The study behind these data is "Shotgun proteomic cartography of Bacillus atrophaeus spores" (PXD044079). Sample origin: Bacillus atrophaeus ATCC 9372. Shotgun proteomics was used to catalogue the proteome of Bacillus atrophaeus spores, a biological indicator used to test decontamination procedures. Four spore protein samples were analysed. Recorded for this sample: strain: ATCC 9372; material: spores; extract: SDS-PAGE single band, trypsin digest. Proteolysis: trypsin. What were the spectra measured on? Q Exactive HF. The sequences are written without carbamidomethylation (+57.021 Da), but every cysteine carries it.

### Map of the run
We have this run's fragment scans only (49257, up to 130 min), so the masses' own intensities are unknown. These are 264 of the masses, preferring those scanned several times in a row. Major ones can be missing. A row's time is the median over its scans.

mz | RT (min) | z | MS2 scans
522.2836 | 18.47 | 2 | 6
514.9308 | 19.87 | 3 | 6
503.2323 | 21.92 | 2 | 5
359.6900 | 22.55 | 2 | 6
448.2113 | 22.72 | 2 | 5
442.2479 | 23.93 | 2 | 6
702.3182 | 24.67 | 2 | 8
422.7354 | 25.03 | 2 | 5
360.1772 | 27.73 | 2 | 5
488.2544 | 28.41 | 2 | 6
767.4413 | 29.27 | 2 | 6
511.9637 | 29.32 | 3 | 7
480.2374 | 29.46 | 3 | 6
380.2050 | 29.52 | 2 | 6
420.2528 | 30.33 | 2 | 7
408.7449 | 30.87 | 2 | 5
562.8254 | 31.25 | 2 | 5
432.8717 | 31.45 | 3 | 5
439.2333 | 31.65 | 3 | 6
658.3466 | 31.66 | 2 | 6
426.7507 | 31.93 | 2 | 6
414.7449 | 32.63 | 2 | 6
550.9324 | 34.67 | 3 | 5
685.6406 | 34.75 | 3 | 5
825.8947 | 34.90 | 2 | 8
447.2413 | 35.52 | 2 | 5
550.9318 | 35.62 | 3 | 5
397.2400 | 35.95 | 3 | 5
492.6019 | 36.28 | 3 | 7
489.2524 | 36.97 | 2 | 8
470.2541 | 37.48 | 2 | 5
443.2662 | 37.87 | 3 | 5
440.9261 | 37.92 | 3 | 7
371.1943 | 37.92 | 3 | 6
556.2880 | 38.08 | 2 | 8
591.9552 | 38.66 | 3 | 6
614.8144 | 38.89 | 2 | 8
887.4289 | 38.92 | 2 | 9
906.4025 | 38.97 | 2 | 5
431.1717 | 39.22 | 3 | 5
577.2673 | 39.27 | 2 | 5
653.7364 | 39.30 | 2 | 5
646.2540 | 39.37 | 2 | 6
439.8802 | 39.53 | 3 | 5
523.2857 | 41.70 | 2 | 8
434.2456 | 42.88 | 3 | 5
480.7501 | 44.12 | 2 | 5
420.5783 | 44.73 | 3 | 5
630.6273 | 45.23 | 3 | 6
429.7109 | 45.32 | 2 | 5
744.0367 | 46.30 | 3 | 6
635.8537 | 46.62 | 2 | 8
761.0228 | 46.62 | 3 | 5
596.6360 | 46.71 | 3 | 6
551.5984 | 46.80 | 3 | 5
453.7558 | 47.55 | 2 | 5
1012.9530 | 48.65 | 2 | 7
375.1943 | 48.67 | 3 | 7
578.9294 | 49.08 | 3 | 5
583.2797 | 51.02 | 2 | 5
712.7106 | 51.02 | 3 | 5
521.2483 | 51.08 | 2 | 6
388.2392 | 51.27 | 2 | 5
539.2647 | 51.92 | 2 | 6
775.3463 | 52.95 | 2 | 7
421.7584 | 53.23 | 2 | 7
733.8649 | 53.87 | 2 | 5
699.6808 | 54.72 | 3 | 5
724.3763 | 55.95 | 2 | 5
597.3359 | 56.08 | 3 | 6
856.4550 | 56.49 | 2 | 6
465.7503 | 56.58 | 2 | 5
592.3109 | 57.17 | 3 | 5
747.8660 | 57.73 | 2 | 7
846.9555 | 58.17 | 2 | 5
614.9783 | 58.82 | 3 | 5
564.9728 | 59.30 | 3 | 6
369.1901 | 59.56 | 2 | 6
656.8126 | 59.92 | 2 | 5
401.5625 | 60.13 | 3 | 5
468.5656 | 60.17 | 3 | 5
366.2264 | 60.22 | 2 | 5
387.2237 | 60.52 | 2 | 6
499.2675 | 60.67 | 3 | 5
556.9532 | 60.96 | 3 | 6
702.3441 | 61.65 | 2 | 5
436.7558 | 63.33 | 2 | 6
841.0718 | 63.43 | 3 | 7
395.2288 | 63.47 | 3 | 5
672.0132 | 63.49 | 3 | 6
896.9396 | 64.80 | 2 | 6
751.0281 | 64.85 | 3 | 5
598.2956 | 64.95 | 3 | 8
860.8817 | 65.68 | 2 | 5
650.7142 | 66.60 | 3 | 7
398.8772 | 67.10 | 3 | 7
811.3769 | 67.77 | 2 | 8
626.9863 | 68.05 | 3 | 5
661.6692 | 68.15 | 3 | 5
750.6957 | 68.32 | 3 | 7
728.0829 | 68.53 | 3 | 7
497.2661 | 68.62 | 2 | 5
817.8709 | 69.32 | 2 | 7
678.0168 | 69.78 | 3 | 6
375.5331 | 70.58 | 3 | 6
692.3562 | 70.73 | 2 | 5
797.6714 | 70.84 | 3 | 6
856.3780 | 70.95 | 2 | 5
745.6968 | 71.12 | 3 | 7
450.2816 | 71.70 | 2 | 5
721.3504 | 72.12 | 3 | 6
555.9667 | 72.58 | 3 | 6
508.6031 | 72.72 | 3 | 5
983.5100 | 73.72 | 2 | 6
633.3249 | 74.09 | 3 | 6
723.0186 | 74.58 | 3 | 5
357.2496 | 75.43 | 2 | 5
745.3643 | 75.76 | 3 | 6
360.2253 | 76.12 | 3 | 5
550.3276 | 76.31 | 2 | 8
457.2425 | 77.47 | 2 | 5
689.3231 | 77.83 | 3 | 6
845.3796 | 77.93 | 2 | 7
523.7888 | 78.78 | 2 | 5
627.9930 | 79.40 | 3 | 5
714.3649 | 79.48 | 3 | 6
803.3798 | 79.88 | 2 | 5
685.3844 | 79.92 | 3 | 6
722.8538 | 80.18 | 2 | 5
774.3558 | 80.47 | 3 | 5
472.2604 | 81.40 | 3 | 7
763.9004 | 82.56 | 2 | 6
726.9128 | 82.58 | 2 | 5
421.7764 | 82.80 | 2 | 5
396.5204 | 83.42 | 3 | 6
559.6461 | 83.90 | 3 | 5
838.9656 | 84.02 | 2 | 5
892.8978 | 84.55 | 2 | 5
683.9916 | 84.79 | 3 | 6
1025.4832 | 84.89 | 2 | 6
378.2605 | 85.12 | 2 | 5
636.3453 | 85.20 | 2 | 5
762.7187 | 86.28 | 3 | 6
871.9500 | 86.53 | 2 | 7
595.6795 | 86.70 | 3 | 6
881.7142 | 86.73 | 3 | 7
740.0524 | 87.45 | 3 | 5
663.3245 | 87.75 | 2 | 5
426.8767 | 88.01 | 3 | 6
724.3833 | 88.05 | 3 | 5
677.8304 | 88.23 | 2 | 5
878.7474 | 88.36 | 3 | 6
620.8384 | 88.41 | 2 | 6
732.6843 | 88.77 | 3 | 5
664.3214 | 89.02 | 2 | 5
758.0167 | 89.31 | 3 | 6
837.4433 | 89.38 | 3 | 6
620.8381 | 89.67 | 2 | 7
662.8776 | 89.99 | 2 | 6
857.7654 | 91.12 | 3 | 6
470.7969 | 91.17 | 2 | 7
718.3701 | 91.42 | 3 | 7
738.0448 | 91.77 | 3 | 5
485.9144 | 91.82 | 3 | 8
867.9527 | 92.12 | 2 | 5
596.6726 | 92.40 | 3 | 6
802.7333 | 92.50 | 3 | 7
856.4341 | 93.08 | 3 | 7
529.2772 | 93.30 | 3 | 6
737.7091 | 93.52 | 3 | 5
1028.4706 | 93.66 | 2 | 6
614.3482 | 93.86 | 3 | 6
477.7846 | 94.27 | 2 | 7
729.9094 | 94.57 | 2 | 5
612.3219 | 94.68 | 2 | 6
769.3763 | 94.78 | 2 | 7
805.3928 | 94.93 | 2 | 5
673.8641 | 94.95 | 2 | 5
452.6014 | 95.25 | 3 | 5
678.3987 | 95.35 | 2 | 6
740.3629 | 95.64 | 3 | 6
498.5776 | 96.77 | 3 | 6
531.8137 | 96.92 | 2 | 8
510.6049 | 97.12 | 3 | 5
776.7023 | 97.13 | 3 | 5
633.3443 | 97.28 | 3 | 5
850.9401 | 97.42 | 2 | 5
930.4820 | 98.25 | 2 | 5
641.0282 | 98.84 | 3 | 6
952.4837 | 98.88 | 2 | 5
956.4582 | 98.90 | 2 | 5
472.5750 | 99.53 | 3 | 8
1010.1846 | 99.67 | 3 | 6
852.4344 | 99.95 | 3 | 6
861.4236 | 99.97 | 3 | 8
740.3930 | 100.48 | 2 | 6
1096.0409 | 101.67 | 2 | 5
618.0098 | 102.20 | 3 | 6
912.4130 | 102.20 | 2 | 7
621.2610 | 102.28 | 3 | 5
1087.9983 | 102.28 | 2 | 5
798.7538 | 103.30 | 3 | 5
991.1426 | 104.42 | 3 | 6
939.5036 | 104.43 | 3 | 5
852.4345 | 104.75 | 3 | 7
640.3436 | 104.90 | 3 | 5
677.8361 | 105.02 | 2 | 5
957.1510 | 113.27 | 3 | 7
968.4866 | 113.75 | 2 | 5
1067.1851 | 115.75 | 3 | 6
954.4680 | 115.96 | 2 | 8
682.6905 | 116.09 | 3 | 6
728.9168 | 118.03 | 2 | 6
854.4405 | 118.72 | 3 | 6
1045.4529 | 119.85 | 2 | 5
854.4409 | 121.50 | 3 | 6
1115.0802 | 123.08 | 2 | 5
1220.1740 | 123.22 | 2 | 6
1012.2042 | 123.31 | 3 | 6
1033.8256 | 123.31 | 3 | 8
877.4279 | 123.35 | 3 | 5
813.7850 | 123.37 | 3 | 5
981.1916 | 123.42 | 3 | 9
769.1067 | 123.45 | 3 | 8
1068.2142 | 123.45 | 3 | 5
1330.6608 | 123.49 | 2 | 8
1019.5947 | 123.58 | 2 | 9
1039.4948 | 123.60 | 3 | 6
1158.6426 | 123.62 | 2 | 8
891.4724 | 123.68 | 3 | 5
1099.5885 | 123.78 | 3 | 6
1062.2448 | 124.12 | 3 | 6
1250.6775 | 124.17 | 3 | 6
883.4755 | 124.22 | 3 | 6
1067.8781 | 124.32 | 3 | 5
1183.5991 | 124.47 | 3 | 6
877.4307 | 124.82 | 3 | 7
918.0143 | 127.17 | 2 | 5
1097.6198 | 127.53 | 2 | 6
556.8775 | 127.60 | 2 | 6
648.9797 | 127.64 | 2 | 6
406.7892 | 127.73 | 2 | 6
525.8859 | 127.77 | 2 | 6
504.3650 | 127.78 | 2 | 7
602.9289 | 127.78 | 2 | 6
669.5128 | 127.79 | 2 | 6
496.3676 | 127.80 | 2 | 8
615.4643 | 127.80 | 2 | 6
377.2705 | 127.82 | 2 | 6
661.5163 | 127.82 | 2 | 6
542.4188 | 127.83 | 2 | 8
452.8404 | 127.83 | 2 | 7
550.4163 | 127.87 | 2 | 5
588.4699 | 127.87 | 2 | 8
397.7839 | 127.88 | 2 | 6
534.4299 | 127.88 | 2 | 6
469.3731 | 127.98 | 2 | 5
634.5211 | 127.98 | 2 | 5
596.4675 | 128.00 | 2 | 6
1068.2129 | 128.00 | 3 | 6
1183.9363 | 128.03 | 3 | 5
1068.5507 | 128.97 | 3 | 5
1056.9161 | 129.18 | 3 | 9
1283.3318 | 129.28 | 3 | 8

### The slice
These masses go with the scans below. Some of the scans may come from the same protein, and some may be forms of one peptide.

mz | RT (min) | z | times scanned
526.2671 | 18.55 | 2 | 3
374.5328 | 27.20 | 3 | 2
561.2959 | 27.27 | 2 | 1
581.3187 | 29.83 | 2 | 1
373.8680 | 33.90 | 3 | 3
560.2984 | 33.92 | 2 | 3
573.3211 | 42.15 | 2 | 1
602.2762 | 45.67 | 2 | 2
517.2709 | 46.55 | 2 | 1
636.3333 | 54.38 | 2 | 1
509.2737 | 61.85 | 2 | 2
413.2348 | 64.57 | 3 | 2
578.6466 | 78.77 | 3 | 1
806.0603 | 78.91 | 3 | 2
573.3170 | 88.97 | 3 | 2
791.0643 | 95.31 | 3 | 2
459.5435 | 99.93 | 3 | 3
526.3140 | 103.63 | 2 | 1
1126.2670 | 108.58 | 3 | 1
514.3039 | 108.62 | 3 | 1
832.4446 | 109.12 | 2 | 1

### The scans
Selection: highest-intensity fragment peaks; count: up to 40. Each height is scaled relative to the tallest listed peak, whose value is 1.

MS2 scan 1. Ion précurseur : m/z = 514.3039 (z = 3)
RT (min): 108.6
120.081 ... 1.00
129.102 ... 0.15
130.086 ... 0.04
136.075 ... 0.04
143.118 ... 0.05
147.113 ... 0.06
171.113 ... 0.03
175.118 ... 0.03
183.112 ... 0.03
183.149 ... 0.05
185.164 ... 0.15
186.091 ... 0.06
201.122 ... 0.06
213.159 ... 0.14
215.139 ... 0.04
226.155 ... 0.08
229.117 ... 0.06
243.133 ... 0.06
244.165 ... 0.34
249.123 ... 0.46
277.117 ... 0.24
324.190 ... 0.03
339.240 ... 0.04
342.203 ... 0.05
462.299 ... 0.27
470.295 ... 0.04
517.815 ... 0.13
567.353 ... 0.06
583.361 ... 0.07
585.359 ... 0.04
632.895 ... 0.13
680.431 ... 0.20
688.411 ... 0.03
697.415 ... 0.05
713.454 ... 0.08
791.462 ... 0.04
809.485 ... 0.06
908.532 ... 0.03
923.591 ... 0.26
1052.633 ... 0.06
Assignment: FEVLEPLKEVLPK (0.99)
Fragment ions: [(147.113, "y1"), (244.165, "y2"), (585.359, "y5"), (713.454, "y6"), (923.591, "y8"), (462.299, "y8 2+"), (1052.633, "y9"), (583.361, "y10 2+"), (632.895, "y11 2+"), (697.415, "y12 2+"), (277.117, "b2"), (129.102, "y1-H2O"), (130.086, "y1-NH3"), (226.155, "y2-H2O"), (339.240, "y3-H2O"), (567.353, "y5-H2O"), (517.815, "y9-H2O 2+"), (688.411, "y12-H2O 2+"), (249.123, "a2"), (185.164, "int. VL-CO"), (201.122, "int. EV-CO"), (213.159, "int. VL"), (215.139, "int. LE-CO"), (229.117, "int. EV"), (243.133, "int. LE"), (324.190, "int. EVL-H2O"), (342.203, "int. EVL"), (470.295, "int. LKEV"), (680.431, "int. PLKEVL"), (120.081, "immonium F")]

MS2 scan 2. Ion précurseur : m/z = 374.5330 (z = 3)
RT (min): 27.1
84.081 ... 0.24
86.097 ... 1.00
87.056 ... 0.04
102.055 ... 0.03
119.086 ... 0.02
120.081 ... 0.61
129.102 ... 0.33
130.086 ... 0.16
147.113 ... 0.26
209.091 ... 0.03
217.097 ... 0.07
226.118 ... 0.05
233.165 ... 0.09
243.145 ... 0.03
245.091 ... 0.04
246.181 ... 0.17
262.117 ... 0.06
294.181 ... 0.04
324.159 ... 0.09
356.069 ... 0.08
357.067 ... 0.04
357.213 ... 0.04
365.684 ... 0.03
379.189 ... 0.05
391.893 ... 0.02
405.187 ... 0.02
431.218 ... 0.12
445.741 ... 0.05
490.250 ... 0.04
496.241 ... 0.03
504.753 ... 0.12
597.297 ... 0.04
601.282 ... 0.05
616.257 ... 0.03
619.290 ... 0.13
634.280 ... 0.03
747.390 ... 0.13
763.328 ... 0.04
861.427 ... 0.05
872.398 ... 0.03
Assignment: IFNKEDEVK (0.99)
Fragment ions: [(147.113, "y1"), (246.181, "y2"), (490.250, "y4"), (619.290, "y5"), (747.390, "y6"), (861.427, "y7"), (431.218, "y7 2+"), (504.753, "y8 2+"), (129.102, "y1-H2O"), (130.086, "y1-NH3"), (357.213, "y3-H2O"), (601.282, "y5-H2O"), (365.684, "y6-NH3 2+"), (496.241, "y8-NH3 2+"), (233.165, "a2"), (243.145, "int. NK"), (262.117, "int. FN"), (84.081, "immonium K-NH3"), (86.097, "immonium L/I"), (87.056, "immonium N"), (102.055, "immonium E"), (120.081, "immonium F")]

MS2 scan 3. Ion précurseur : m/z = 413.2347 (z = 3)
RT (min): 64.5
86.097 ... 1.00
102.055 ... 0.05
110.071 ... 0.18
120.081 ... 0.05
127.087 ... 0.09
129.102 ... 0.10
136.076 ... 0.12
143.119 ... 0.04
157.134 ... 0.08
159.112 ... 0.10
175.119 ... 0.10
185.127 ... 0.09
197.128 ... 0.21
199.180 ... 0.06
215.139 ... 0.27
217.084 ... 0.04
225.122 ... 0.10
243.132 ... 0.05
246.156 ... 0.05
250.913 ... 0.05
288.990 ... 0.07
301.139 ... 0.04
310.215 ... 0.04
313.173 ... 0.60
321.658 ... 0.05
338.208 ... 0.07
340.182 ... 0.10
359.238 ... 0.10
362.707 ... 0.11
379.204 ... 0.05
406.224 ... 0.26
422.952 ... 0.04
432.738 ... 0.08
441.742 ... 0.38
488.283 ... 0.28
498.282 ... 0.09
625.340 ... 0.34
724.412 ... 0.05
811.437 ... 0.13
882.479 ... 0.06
Assignment: ELLASVHEIAR (0.99)
Fragment ions: [(175.119, "y1"), (246.156, "y2"), (359.238, "y3"), (488.283, "y4"), (625.340, "y5"), (313.173, "y5 2+"), (724.412, "y6"), (362.707, "y6 2+"), (811.437, "y7"), (406.224, "y7 2+"), (882.479, "y8"), (441.742, "y8 2+"), (498.282, "y9 2+"), (243.132, "b2"), (432.738, "y8-H2O 2+"), (225.122, "b2-H2O"), (338.208, "b3-H2O"), (102.055, "a1"), (215.139, "a2"), (157.134, "int. LA-CO"), (185.127, "int. LA"), (86.097, "immonium L/I"), (110.071, "immonium H")]

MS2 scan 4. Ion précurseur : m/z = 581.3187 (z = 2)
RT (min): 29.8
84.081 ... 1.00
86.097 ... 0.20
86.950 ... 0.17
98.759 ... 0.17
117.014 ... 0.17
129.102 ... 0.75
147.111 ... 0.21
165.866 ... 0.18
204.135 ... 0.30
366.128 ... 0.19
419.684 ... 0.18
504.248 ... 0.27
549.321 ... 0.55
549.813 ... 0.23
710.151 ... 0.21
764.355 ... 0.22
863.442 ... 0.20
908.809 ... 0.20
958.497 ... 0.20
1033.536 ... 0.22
Assignment: KGLVIM(+15.99)ANDGK (0.99)
Fragment ions: [(147.111, "y1"), (204.135, "y2"), (504.248, "y5"), (764.355, "y7"), (863.442, "y8"), (1033.536, "y10"), (958.497, "b9"), (129.102, "y1-H2O"), (549.321, "parent-CH4SO 2+"), (84.081, "immonium K-NH3"), (86.097, "immonium L/I")]

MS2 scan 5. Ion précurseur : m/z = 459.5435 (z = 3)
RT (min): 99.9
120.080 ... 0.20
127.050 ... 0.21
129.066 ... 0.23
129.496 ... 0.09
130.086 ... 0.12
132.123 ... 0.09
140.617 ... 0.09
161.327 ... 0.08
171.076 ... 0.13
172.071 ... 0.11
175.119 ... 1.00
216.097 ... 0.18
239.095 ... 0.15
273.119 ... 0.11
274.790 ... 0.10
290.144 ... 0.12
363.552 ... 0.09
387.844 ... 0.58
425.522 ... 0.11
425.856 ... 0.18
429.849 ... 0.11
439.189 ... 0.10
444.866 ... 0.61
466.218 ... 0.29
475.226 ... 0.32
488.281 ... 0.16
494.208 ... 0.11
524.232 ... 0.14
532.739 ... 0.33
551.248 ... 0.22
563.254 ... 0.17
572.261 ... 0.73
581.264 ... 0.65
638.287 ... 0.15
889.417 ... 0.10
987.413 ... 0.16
Assignment: TNPDYLFVVDR with a calcium ion in place of two protons (+37.947 Da) (unlocalised) (0.90)
Fragment ions: [(175.119, "y1"), (290.144, "y2"), (488.281, "y4"), (532.739, "y8 2+"), (581.264, "y9 2+"), (387.844, "y9 3+"), (638.287, "y10 2+"), (425.856, "y10 3+"), (216.097, "b2"), (273.119, "y2-NH3"), (524.232, "y8-NH3 2+"), (572.261, "y9-H2O 2+"), (120.080, "immonium F")]

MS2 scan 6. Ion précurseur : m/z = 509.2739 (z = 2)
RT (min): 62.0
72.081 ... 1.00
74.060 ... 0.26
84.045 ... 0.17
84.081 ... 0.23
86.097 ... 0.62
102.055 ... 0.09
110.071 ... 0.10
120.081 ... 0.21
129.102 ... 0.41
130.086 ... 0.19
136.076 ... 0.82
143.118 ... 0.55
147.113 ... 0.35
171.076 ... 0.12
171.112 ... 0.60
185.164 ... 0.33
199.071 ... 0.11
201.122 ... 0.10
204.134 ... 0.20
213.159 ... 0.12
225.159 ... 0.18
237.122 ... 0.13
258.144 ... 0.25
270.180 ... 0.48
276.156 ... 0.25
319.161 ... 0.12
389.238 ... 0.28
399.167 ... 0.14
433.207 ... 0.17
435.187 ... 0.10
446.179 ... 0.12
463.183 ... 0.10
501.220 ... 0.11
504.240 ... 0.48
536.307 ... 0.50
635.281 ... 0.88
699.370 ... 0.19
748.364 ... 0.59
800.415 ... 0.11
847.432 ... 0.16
Against scan 4, the neutral mass is about 144.09 Da lighter. The peaks in common include scan 4's y1, y2 and y5.
Assignment: GLVIMANDGK (0.99)
Fragment ions: [(147.113, "y1"), (204.134, "y2"), (319.161, "y3"), (433.207, "y4"), (504.240, "y5"), (635.281, "y6"), (748.364, "y7"), (847.432, "y8"), (171.112, "b2"), (270.180, "b3"), (129.102, "y1-H2O"), (130.086, "y1-NH3"), (143.118, "a2"), (185.164, "int. LV-CO"), (213.159, "int. LV"), (72.081, "immonium V"), (84.081, "immonium K-NH3"), (86.097, "immonium L/I")]

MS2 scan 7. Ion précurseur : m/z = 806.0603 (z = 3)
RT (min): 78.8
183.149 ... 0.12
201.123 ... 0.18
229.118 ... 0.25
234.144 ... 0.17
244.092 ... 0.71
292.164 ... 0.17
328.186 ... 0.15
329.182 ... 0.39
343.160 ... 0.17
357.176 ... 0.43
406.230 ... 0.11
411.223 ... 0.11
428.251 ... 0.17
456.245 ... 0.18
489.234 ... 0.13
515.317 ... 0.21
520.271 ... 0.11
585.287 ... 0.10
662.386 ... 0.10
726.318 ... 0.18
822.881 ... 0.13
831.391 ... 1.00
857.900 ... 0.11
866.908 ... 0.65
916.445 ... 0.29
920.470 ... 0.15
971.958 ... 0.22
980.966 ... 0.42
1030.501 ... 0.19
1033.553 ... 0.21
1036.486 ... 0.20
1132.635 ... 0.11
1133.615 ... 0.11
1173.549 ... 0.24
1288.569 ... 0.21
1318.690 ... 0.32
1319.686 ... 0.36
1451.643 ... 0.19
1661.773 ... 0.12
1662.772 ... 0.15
Assignment: GADLVEVAPIYDHSEQTANTASK (0.99)
Fragment ions: [(234.144, "y2"), (406.230, "y4"), (520.271, "y5"), (1036.486, "y10"), (1173.549, "y11"), (1288.569, "y12"), (1451.643, "y13"), (726.318, "y13 2+"), (1661.773, "y15"), (831.391, "y15 2+"), (866.908, "y16 2+"), (916.445, "y17 2+"), (980.966, "y18 2+"), (1030.501, "y19 2+"), (244.092, "b3"), (357.176, "b4"), (456.245, "b5"), (585.287, "b6"), (822.881, "y15-NH3 2+"), (857.900, "y16-H2O 2+"), (971.958, "y18-H2O 2+"), (329.182, "a4"), (428.251, "a5"), (201.123, "int. DL-CO"), (229.118, "int. DL"), (328.186, "int. DLV"), (489.234, "int. PIYD"), (1662.772, "y15 M+1")]
Probable co-eluting peptide: YKGEVIEEFPASLK (2+), giving b2 292.164, y5 515.317, y6 662.386, y8 920.470, y9 1033.553, y12 1318.690

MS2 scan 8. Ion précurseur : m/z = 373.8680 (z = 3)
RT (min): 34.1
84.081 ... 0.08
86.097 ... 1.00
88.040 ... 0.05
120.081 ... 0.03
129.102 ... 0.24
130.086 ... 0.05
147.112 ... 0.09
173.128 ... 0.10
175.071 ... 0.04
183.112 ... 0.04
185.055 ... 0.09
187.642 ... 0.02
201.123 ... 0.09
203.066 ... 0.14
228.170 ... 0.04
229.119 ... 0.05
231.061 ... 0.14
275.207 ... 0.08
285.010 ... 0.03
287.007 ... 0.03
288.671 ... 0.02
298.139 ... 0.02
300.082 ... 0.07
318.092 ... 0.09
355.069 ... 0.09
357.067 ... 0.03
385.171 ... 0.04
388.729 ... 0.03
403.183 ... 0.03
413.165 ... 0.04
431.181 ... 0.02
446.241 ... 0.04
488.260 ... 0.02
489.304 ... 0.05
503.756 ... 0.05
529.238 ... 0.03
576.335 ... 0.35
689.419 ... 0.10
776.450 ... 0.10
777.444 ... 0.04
Assignment: IDDSISDVKK (0.99)
Fragment ions: [(147.112, "y1"), (275.207, "y2"), (187.642, "y3 2+"), (489.304, "y4"), (576.335, "y5"), (288.671, "y5 2+"), (689.419, "y6"), (776.450, "y7"), (388.729, "y7 2+"), (446.241, "y8 2+"), (503.756, "y9 2+"), (229.119, "b2"), (431.181, "b4"), (129.102, "y1-H2O"), (130.086, "y1-NH3"), (413.165, "b4-H2O"), (201.123, "a2"), (403.183, "a4"), (175.071, "int. DS-CO"), (185.055, "int. DS-H2O"), (203.066, "int. DS"), (228.170, "int. VK"), (231.061, "int. DD"), (300.082, "int. DDS-H2O"), (318.092, "int. DDS"), (84.081, "immonium K-NH3"), (86.097, "immonium L/I"), (88.040, "immonium D")]

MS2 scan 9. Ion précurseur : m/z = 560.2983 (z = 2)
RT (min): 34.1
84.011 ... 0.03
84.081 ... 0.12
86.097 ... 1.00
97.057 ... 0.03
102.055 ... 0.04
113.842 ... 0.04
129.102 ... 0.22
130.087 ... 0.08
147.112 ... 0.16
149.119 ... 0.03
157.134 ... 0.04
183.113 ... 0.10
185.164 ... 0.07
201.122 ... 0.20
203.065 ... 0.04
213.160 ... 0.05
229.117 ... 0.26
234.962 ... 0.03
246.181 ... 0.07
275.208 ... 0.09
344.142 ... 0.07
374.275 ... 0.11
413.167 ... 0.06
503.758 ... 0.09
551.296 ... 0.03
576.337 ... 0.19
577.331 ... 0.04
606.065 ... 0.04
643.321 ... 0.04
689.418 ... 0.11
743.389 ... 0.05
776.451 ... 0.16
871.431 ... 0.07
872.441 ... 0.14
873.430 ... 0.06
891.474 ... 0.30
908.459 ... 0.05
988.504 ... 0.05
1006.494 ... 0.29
The same neutral mass as scan 8, in a different charge state and at about the same time. Recurring here: that scan's b2, y1, y2, y5, y6, y7 and y9 2+.
Assignment: IDDSISDVKK (0.99)
Fragment ions: [(147.112, "y1"), (275.208, "y2"), (374.275, "y3"), (576.337, "y5"), (689.418, "y6"), (776.451, "y7"), (891.474, "y8"), (1006.494, "y9"), (503.758, "y9 2+"), (229.117, "b2"), (344.142, "b3"), (129.102, "y1-H2O"), (130.087, "y1-NH3"), (988.504, "y9-H2O"), (413.167, "b4-H2O"), (201.122, "a2"), (551.296, "parent-H2O 2+"), (203.065, "int. DS"), (84.081, "immonium K-NH3"), (86.097, "immonium L/I")]

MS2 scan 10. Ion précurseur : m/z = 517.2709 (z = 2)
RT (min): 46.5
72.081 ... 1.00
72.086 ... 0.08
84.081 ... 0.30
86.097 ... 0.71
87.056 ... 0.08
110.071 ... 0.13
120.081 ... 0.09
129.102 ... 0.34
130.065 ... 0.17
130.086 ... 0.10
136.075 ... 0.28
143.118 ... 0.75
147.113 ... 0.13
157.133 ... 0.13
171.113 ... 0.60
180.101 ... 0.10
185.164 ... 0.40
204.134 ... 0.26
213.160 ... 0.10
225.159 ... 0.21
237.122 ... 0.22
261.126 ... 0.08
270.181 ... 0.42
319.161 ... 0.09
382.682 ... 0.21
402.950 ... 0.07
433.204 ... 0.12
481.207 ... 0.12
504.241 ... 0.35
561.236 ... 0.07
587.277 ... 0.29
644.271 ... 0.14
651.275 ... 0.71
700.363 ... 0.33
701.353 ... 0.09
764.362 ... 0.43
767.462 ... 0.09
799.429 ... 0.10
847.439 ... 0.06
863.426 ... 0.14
Compared with scan 6, this peptide measures about 15.99 Da heavier. Recurring here: scan 6's b2, b3, y1, y2, y3, y4 and y5. Shifted by that mass: that scan's y6 to 651.275, y7 to 764.362, y8 to 863.426.
Assignment: GLVIM(+15.99)ANDGK (0.99)
Fragment ions: [(147.113, "y1"), (204.134, "y2"), (319.161, "y3"), (433.204, "y4"), (504.241, "y5"), (651.275, "y6"), (764.362, "y7"), (382.682, "y7 2+"), (863.426, "y8"), (171.113, "b2"), (270.181, "b3"), (129.102, "y1-H2O"), (130.086, "y1-NH3"), (587.277, "y6-CH4SO"), (700.363, "y7-CH4SO"), (799.429, "y8-CH4SO"), (143.118, "a2"), (185.164, "int. LV-CO"), (213.160, "int. LV"), (261.126, "int. IM(+15.99)"), (72.081, "immonium V"), (84.081, "immonium K-NH3"), (86.097, "immonium L/I"), (87.056, "immonium N")]

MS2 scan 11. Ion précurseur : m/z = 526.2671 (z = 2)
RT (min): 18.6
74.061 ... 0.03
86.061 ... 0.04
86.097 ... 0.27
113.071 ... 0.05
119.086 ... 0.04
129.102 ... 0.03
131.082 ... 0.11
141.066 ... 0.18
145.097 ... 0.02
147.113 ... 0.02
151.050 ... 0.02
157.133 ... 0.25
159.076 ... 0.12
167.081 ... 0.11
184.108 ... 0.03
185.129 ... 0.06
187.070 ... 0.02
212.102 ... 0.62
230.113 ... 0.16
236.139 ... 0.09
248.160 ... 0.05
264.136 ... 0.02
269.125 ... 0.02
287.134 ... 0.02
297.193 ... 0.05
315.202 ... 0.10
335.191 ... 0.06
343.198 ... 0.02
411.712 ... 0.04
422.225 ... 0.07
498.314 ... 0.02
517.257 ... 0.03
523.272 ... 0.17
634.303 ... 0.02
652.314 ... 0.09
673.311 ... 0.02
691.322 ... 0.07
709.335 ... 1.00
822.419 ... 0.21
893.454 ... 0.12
Assignment: GTAIGETSSTK (0.99)
Fragment ions: [(147.113, "y1"), (248.160, "y2"), (335.191, "y3"), (422.225, "y4"), (523.272, "y5"), (652.314, "y6"), (709.335, "y7"), (822.419, "y8"), (411.712, "y8 2+"), (893.454, "y9"), (159.076, "b2"), (230.113, "b3"), (343.198, "b4"), (129.102, "y1-H2O"), (634.303, "y6-H2O"), (691.322, "y7-H2O"), (141.066, "b2-H2O"), (212.102, "b3-H2O"), (131.082, "a2"), (315.202, "a4"), (517.257, "parent-H2O 2+"), (157.133, "int. AI-CO"), (185.129, "int. AI"), (187.070, "int. GE"), (74.061, "immonium T"), (86.097, "immonium L/I")]

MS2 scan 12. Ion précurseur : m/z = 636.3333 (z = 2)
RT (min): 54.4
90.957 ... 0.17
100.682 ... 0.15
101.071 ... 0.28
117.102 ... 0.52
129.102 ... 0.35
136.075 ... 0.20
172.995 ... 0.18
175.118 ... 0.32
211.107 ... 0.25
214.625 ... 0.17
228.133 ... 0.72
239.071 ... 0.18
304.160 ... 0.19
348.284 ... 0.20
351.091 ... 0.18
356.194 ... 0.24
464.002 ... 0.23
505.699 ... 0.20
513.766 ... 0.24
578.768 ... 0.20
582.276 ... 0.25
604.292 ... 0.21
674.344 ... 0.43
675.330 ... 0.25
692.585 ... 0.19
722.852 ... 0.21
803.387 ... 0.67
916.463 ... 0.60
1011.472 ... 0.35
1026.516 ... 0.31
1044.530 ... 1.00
Assignment: VQQLEQEIER (0.99)
Fragment ions: [(175.118, "y1"), (304.160, "y2"), (674.344, "y5"), (803.387, "y6"), (916.463, "y7"), (1044.530, "y8"), (228.133, "b2"), (356.194, "b3"), (1026.516, "y8-H2O"), (513.766, "y8-H2O 2+"), (211.107, "b2-NH3"), (101.071, "immonium Q")]

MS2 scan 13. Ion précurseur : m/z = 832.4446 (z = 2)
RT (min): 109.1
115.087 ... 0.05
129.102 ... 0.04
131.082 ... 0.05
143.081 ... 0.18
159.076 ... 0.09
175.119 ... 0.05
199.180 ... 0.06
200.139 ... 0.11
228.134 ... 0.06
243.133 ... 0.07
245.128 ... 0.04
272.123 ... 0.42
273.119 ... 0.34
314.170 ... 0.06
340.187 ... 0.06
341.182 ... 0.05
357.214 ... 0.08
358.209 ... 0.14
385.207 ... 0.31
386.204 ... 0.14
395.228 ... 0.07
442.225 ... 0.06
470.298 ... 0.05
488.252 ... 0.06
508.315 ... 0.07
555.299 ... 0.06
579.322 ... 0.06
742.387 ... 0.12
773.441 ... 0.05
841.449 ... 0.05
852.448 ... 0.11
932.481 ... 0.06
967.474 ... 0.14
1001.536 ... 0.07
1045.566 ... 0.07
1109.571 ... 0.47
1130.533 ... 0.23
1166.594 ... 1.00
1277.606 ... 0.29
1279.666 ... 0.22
Assignment: AAELIGPGNVYSFGIR (0.99)
Fragment ions: [(175.119, "y1"), (579.322, "y5"), (742.387, "y6"), (841.449, "y7"), (1109.571, "y10"), (1166.594, "y11"), (1279.666, "y12"), (143.081, "b2"), (272.123, "b3"), (385.207, "b4"), (115.087, "a2"), (357.214, "a4"), (243.133, "int. EL"), (314.170, "int. AEL")]
Probable co-eluting peptide: SANIFYDGSAELFTK (2+), giving b2 159.076, b3 273.119, b4 386.204, y3 395.228, y4 508.315, y8 852.448, y9 967.474, y10 1130.533, y11 1277.606

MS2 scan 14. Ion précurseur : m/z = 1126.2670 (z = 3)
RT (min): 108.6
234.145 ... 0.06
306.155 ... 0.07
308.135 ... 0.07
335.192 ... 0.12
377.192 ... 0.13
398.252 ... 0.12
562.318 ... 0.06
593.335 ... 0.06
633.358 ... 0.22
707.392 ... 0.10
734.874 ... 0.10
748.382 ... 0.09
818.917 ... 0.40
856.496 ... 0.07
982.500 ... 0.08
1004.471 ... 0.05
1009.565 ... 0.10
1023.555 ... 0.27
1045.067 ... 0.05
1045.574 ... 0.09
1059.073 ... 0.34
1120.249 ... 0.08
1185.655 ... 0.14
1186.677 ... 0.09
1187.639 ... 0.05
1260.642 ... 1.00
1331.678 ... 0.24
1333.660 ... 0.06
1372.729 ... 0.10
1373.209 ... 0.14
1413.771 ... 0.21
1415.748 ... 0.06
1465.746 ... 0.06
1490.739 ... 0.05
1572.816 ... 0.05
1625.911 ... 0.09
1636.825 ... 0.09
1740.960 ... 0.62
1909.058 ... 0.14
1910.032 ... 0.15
Assignment: LAGRPVYVTIDIDVLDPAHAPGTGTVDAGGITSK (0.90)
Fragment ions: [(234.145, "y2"), (335.192, "y3"), (562.318, "y6"), (633.358, "y7"), (748.382, "y8"), (1260.642, "y14"), (1331.678, "y15"), (734.874, "y16 2+"), (1636.825, "y18"), (818.917, "y18 2+"), (982.500, "y21 2+"), (398.252, "b4"), (856.496, "b8"), (1185.655, "b11"), (593.335, "b11 2+"), (1413.771, "b13"), (707.392, "b13 2+"), (1625.911, "b15"), (1740.960, "b16"), (1909.058, "b18"), (1023.555, "b19 2+"), (1059.073, "b20 2+"), (1372.729, "b27 2+"), (1120.249, "parent-H2O 3+"), (306.155, "int. PAH"), (377.192, "int. PAHA")]

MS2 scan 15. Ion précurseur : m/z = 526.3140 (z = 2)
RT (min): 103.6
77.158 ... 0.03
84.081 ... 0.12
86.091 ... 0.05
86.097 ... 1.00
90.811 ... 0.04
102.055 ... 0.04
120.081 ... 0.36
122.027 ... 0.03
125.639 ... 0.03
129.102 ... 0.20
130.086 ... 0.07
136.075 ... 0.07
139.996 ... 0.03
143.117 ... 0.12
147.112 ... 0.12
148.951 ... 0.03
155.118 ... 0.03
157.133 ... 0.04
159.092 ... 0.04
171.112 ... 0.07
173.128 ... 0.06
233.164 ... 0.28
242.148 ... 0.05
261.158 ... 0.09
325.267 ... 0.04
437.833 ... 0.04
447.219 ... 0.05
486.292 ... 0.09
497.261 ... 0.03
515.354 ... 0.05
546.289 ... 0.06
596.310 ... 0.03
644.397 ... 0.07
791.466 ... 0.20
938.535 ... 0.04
Assignment: IFFEVAVVK (0.99)
Fragment ions: [(147.112, "y1"), (515.354, "y5"), (644.397, "y6"), (791.466, "y7"), (938.535, "y8"), (261.158, "b2"), (129.102, "y1-H2O"), (130.086, "y1-NH3"), (233.164, "a2"), (143.117, "int. VA-CO"), (171.112, "int. VA"), (84.081, "immonium K-NH3"), (86.097, "immonium L/I"), (102.055, "immonium E"), (120.081, "immonium F")]

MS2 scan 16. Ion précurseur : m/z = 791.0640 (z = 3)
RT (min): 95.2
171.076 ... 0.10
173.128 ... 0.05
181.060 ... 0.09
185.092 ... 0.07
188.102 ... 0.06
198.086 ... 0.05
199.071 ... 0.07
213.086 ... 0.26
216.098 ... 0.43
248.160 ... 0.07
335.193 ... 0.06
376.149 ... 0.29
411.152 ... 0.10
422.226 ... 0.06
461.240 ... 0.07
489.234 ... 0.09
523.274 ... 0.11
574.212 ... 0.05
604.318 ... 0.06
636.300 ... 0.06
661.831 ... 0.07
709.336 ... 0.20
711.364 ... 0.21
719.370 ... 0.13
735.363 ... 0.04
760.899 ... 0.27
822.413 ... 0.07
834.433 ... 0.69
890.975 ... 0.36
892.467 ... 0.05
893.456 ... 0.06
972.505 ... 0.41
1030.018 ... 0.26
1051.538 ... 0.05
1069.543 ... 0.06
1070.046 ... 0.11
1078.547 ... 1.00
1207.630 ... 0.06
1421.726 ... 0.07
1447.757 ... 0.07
Relative to scan 11, this peptide measures about 1319.65 Da heavier. Recurring here: scan 11's y2, y3, y4, y5, y7, y8 and y9.
Assignment: TNPDYLFVVDRGTAIGETSSTK (0.99)
Fragment ions: [(248.160, "y2"), (335.193, "y3"), (422.226, "y4"), (523.274, "y5"), (709.336, "y7"), (822.413, "y8"), (893.456, "y9"), (1207.630, "y12"), (604.318, "y12 2+"), (661.831, "y13 2+"), (1421.726, "y14"), (711.364, "y14 2+"), (760.899, "y15 2+"), (834.433, "y16 2+"), (890.975, "y17 2+"), (972.505, "y18 2+"), (1030.018, "y19 2+"), (1078.547, "y20 2+"), (719.370, "y20 3+"), (216.098, "b2"), (1069.543, "y20-H2O 2+"), (198.086, "b2-H2O"), (199.071, "b2-NH3"), (411.152, "b4-NH3"), (574.212, "b5-NH3"), (188.102, "a2"), (185.092, "int. PD-CO"), (213.086, "int. PD"), (376.149, "int. PDY"), (461.240, "int. FVVD"), (489.234, "int. PDYL"), (636.300, "int. PDYLF"), (1070.046, "y20-H2O 2+ M+1")]

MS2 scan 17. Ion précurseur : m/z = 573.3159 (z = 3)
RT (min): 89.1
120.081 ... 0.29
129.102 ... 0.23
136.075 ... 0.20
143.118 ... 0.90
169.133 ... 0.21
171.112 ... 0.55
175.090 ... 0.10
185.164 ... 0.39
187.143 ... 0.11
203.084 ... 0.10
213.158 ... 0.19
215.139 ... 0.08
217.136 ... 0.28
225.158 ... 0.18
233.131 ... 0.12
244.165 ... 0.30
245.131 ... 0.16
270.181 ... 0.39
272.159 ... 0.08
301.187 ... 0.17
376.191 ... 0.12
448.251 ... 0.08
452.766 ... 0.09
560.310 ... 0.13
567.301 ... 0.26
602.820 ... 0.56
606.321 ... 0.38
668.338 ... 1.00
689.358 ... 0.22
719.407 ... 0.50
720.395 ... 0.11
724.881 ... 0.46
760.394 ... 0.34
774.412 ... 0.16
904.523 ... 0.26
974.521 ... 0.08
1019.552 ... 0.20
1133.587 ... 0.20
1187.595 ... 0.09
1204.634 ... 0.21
Relative to scan 6, this peptide measures about 700.39 Da heavier. Shared peaks include that scan's b2 and b3. Moved by the same mass: that scan's y2 to 904.523 (y9 here), y3 to 1019.552 (y10 here), y4 to 1133.587 (y11 here), y5 to 1204.634 (y12 here).
Assignment: GLVIMANDGKISAFGPK (0.99)
Fragment ions: [(244.165, "y2"), (301.187, "y3"), (448.251, "y4"), (606.321, "y6"), (719.407, "y7"), (904.523, "y9"), (452.766, "y9 2+"), (1019.552, "y10"), (1133.587, "y11"), (567.301, "y11 2+"), (1204.634, "y12"), (602.820, "y12 2+"), (668.338, "y13 2+"), (724.881, "y14 2+"), (774.412, "y15 2+"), (171.112, "b2"), (270.181, "b3"), (129.102, "y1-H2O"), (1187.595, "y12-NH3"), (143.118, "a2"), (175.090, "int. MA-CO"), (185.164, "int. LV-CO"), (203.084, "int. MA"), (213.158, "int. LV"), (217.136, "int. IM-CO"), (245.131, "int. IM"), (272.159, "int. ISA"), (120.081, "immonium F")]

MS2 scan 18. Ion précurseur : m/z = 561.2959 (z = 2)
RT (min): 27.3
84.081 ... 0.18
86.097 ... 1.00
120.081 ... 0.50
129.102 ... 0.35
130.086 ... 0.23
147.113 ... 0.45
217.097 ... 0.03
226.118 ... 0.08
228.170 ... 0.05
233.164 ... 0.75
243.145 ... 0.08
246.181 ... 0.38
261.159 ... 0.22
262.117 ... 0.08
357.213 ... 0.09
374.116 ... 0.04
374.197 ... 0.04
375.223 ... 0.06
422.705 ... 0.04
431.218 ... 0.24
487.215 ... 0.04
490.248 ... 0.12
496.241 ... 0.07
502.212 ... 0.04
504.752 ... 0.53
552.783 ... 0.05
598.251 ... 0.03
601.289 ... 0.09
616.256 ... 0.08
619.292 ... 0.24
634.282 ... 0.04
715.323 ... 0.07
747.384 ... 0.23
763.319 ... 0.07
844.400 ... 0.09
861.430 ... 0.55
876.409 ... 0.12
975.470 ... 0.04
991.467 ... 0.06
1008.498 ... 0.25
Same neutral mass as scan 2, in a different charge state and at about the same time. The peaks in common include scan 2's y1, y2, y4, y5, y6, y7, y7 2+ and y8 2+.
Assignment: IFNKEDEVK (0.99)
Fragment ions: [(147.113, "y1"), (246.181, "y2"), (375.223, "y3"), (490.248, "y4"), (619.292, "y5"), (747.384, "y6"), (374.197, "y6 2+"), (861.430, "y7"), (431.218, "y7 2+"), (1008.498, "y8"), (504.752, "y8 2+"), (261.159, "b2"), (876.409, "b7"), (975.470, "b8"), (129.102, "y1-H2O"), (130.086, "y1-NH3"), (228.170, "y2-H2O"), (357.213, "y3-H2O"), (844.400, "y7-NH3"), (422.705, "y7-NH3 2+"), (991.467, "y8-NH3"), (496.241, "y8-NH3 2+"), (233.164, "a2"), (552.783, "parent-NH3 2+"), (243.145, "int. NK"), (262.117, "int. FN"), (374.116, "int. EDE"), (487.215, "int. NKED"), (502.212, "int. KEDE"), (84.081, "immonium K-NH3"), (86.097, "immonium L/I"), (120.081, "immonium F")]

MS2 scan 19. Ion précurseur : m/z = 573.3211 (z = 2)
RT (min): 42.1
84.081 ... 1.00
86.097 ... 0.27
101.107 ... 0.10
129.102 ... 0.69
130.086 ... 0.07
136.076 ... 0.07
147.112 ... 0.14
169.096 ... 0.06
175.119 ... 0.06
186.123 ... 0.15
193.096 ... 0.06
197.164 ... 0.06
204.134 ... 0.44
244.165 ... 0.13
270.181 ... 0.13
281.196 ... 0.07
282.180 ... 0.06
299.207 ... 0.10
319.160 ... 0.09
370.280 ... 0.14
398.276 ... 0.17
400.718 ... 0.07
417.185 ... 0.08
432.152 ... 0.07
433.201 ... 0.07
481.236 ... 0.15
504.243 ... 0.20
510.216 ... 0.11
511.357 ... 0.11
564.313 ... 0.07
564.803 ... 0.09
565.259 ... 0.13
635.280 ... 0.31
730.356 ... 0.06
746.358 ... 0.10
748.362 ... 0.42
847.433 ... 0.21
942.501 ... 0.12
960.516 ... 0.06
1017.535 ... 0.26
Against scan 4, the neutral mass is about 16.00 Da lighter. The peaks in common include that scan's y1, y2 and y5. Moved by the same mass: that scan's b9 to 942.501, y7 to 748.362, y8 to 847.433, y10 to 1017.535.
Assignment: KGLVIMANDGK (0.99)
Fragment ions: [(147.112, "y1"), (204.134, "y2"), (319.160, "y3"), (433.201, "y4"), (504.243, "y5"), (635.280, "y6"), (748.362, "y7"), (847.433, "y8"), (960.516, "y9"), (1017.535, "y10"), (186.123, "b2"), (299.207, "b3"), (398.276, "b4"), (511.357, "b5"), (942.501, "b9"), (129.102, "y1-H2O"), (130.086, "y1-NH3"), (730.356, "y7-H2O"), (169.096, "b2-NH3"), (281.196, "b3-H2O"), (282.180, "b3-NH3"), (101.107, "a1"), (370.280, "a4"), (564.313, "parent-H2O 2+"), (564.803, "parent-NH3 2+"), (270.181, "int. GLV"), (432.152, "int. MAND"), (84.081, "immonium K-NH3"), (86.097, "immonium L/I")]

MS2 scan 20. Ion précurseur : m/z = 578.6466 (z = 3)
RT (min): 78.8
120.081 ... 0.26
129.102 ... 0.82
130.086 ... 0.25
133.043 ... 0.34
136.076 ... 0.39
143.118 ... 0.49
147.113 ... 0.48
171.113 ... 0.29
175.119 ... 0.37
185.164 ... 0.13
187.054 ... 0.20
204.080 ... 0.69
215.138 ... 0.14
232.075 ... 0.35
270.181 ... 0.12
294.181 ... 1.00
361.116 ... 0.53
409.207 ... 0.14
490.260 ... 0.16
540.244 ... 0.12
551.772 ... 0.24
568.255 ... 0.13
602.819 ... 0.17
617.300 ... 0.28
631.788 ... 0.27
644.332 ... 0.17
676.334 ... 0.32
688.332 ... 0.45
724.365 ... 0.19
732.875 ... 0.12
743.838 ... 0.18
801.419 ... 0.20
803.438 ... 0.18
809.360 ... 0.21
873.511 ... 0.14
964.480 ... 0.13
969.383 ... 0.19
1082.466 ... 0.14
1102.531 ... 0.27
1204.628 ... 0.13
Against scan 17, this peptide measures about 15.99 Da heavier. Recurring here: scan 17's b2, b3, y12 and y12 2+. Moved by the same mass, divided by the ion's charge: that scan's y13 2+ to 676.334, y14 2+ to 732.875.
Assignment: GLVIM(+15.99)ANDGKISAFGPK (0.90)
Fragment ions: [(147.113, "y1"), (1204.628, "y12"), (602.819, "y12 2+"), (676.334, "y13 2+"), (732.875, "y14 2+"), (171.113, "b2"), (270.181, "b3"), (129.102, "y1-H2O"), (130.086, "y1-NH3"), (644.332, "y13-CH4SO 2+"), (724.365, "y14-NH3 2+"), (143.118, "a2"), (120.081, "immonium F")]
Probable co-eluting peptide: CAELCGPSHALMDFK (3+), giving b2 232.075, y2 294.181, b3 361.116, y3 409.207, y4 540.244, y10 1102.531

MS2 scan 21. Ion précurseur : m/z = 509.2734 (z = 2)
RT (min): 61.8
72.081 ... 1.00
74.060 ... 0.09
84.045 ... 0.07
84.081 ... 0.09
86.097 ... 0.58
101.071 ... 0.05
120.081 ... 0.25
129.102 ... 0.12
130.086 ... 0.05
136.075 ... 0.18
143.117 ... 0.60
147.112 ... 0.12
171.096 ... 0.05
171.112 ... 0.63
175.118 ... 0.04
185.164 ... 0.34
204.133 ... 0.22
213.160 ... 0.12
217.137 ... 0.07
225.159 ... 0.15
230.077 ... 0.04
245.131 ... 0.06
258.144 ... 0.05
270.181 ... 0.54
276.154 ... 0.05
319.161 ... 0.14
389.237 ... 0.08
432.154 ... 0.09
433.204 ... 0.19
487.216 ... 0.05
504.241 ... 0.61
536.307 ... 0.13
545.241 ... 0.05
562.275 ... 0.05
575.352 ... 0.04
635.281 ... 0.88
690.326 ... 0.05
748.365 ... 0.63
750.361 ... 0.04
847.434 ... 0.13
The same precursor as scan 6 and at about the same time. Shared peaks include scan 6's y1, y2, y3, y4, y5, y6, y7 and y8.
Assignment: GLVIMANDGK (0.99)
Fragment ions: [(147.112, "y1"), (204.133, "y2"), (319.161, "y3"), (433.204, "y4"), (504.241, "y5"), (635.281, "y6"), (748.365, "y7"), (847.434, "y8"), (171.112, "b2"), (270.181, "b3"), (129.102, "y1-H2O"), (130.086, "y1-NH3"), (487.216, "y5-NH3"), (143.117, "a2"), (185.164, "int. LV-CO"), (213.160, "int. LV"), (217.137, "int. IM-CO"), (230.077, "int. ND"), (245.131, "int. IM"), (432.154, "int. MAND"), (72.081, "immonium V"), (84.081, "immonium K-NH3"), (86.097, "immonium L/I")]

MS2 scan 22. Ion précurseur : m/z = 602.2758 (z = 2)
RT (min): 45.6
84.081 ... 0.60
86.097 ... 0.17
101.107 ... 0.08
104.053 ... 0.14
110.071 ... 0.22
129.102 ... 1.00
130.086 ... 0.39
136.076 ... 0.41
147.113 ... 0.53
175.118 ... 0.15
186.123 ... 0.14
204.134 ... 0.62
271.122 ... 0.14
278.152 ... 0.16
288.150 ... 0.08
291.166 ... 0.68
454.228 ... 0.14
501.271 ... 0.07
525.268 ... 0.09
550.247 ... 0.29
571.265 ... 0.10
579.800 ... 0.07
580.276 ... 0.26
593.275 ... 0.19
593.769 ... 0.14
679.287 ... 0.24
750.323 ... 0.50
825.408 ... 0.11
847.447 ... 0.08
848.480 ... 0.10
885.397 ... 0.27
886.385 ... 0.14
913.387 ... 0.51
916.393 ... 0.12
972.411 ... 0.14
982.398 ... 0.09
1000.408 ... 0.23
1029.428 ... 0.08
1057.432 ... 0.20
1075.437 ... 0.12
Assignment: MRFDEAYSGK (0.99)
Fragment ions: [(147.113, "y1"), (204.134, "y2"), (291.166, "y3"), (454.228, "y4"), (525.268, "y5"), (916.393, "y8"), (288.150, "b2"), (550.247, "b4"), (679.287, "b5"), (750.323, "b6"), (913.387, "b7"), (1000.408, "b8"), (1057.432, "b9"), (129.102, "y1-H2O"), (130.086, "y1-NH3"), (186.123, "y2-H2O"), (271.122, "b2-NH3"), (982.398, "b8-H2O"), (885.397, "a7"), (593.275, "parent-H2O 2+"), (593.769, "parent-NH3 2+"), (84.081, "immonium K-NH3"), (101.107, "immonium K"), (104.053, "immonium M"), (136.076, "immonium Y")]

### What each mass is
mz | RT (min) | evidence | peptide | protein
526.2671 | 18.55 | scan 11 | GTAIGETSSTK | Iron-siderophore ABC transporter (Binding lipoprotein) (A0ABM5M4E2)
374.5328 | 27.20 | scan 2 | IFNKEDEVK | Iron-siderophore ABC transporter (Binding lipoprotein) (A0ABM5M4E2)
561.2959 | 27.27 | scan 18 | IFNKEDEVK | Iron-siderophore ABC transporter (Binding lipoprotein) (A0ABM5M4E2)
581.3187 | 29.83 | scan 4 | KGLVIM(+15.99)ANDGK | Iron-siderophore ABC transporter (Binding lipoprotein) (A0ABM5M4E2)
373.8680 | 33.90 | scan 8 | IDDSISDVKK | Iron-siderophore ABC transporter (Binding lipoprotein) (A0ABM5M4E2)
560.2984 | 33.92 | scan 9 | IDDSISDVKK | Iron-siderophore ABC transporter (Binding lipoprotein) (A0ABM5M4E2)
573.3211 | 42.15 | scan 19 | KGLVIMANDGK | Iron-siderophore ABC transporter (Binding lipoprotein) (A0ABM5M4E2)
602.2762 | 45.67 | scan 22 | MRFDEAYSGK | Agmatinase (A0ABM5M259)
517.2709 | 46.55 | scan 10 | GLVIM(+15.99)ANDGK | Iron-siderophore ABC transporter (Binding lipoprotein) (A0ABM5M4E2)
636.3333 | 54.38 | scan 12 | VQQLEQEIER | DNA-directed DNA polymerase (A0ABM5M3C9)
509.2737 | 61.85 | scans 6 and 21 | GLVIMANDGK | Iron-siderophore ABC transporter (Binding lipoprotein) (A0ABM5M4E2)
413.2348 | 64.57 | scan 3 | ELLASVHEIAR | Agmatinase (A0ABM5M259)
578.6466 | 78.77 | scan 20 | GLVIM(+15.99)ANDGKISAFGPK | Iron-siderophore ABC transporter (Binding lipoprotein) (A0ABM5M4E2)
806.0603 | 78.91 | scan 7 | GADLVEVAPIYDHSEQTANTASK | Agmatinase (A0ABM5M259)
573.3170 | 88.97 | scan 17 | GLVIMANDGKISAFGPK | Iron-siderophore ABC transporter (Binding lipoprotein) (A0ABM5M4E2)
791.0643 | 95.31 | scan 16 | TNPDYLFVVDRGTAIGETSSTK | Iron-siderophore ABC transporter (Binding lipoprotein) (A0ABM5M4E2)
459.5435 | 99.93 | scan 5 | TNPDYLFVVDR with a calcium ion in place of two protons (+37.947 Da); the site is not settled | Iron-siderophore ABC transporter (Binding lipoprotein) (A0ABM5M4E2)
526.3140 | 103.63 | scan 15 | IFFEVAVVK | DNA-directed DNA polymerase (A0ABM5M3C9)
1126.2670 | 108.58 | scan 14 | LAGRPVYVTIDIDVLDPAHAPGTGTVDAGGITSK | Agmatinase (A0ABM5M259)
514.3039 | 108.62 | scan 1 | FEVLEPLKEVLPK | Agmatinase (A0ABM5M259)
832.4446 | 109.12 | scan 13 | AAELIGPGNVYSFGIR | Agmatinase (A0ABM5M259)

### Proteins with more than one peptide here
- Scans 1, 3, 7, 13, 14 and 22: 6 peptides of Agmatinase (BATR1942_16705, A0ABM5M259). These scans cover residues 1-10, 158-173, 193-250 and 257-279 of its 290 residues.
- Scans 2, 4, 5, 6, 8, 9, 10, 11, 16, 17, 18, 19, 20 and 21: 8 peptides of Iron-siderophore ABC transporter (Binding lipoprotein) (BATR1942_20615, A0ABM5M4E2). These scans cover residues 162-170, 176-185, 193-210 and 246-267 of its 317 residues.
- Scans 12 and 15: 2 peptides of DNA-directed DNA polymerase (BATR1942_18705, A0ABM5M3C9). These scans cover residues 348-356 and 378-387 of its 564 residues.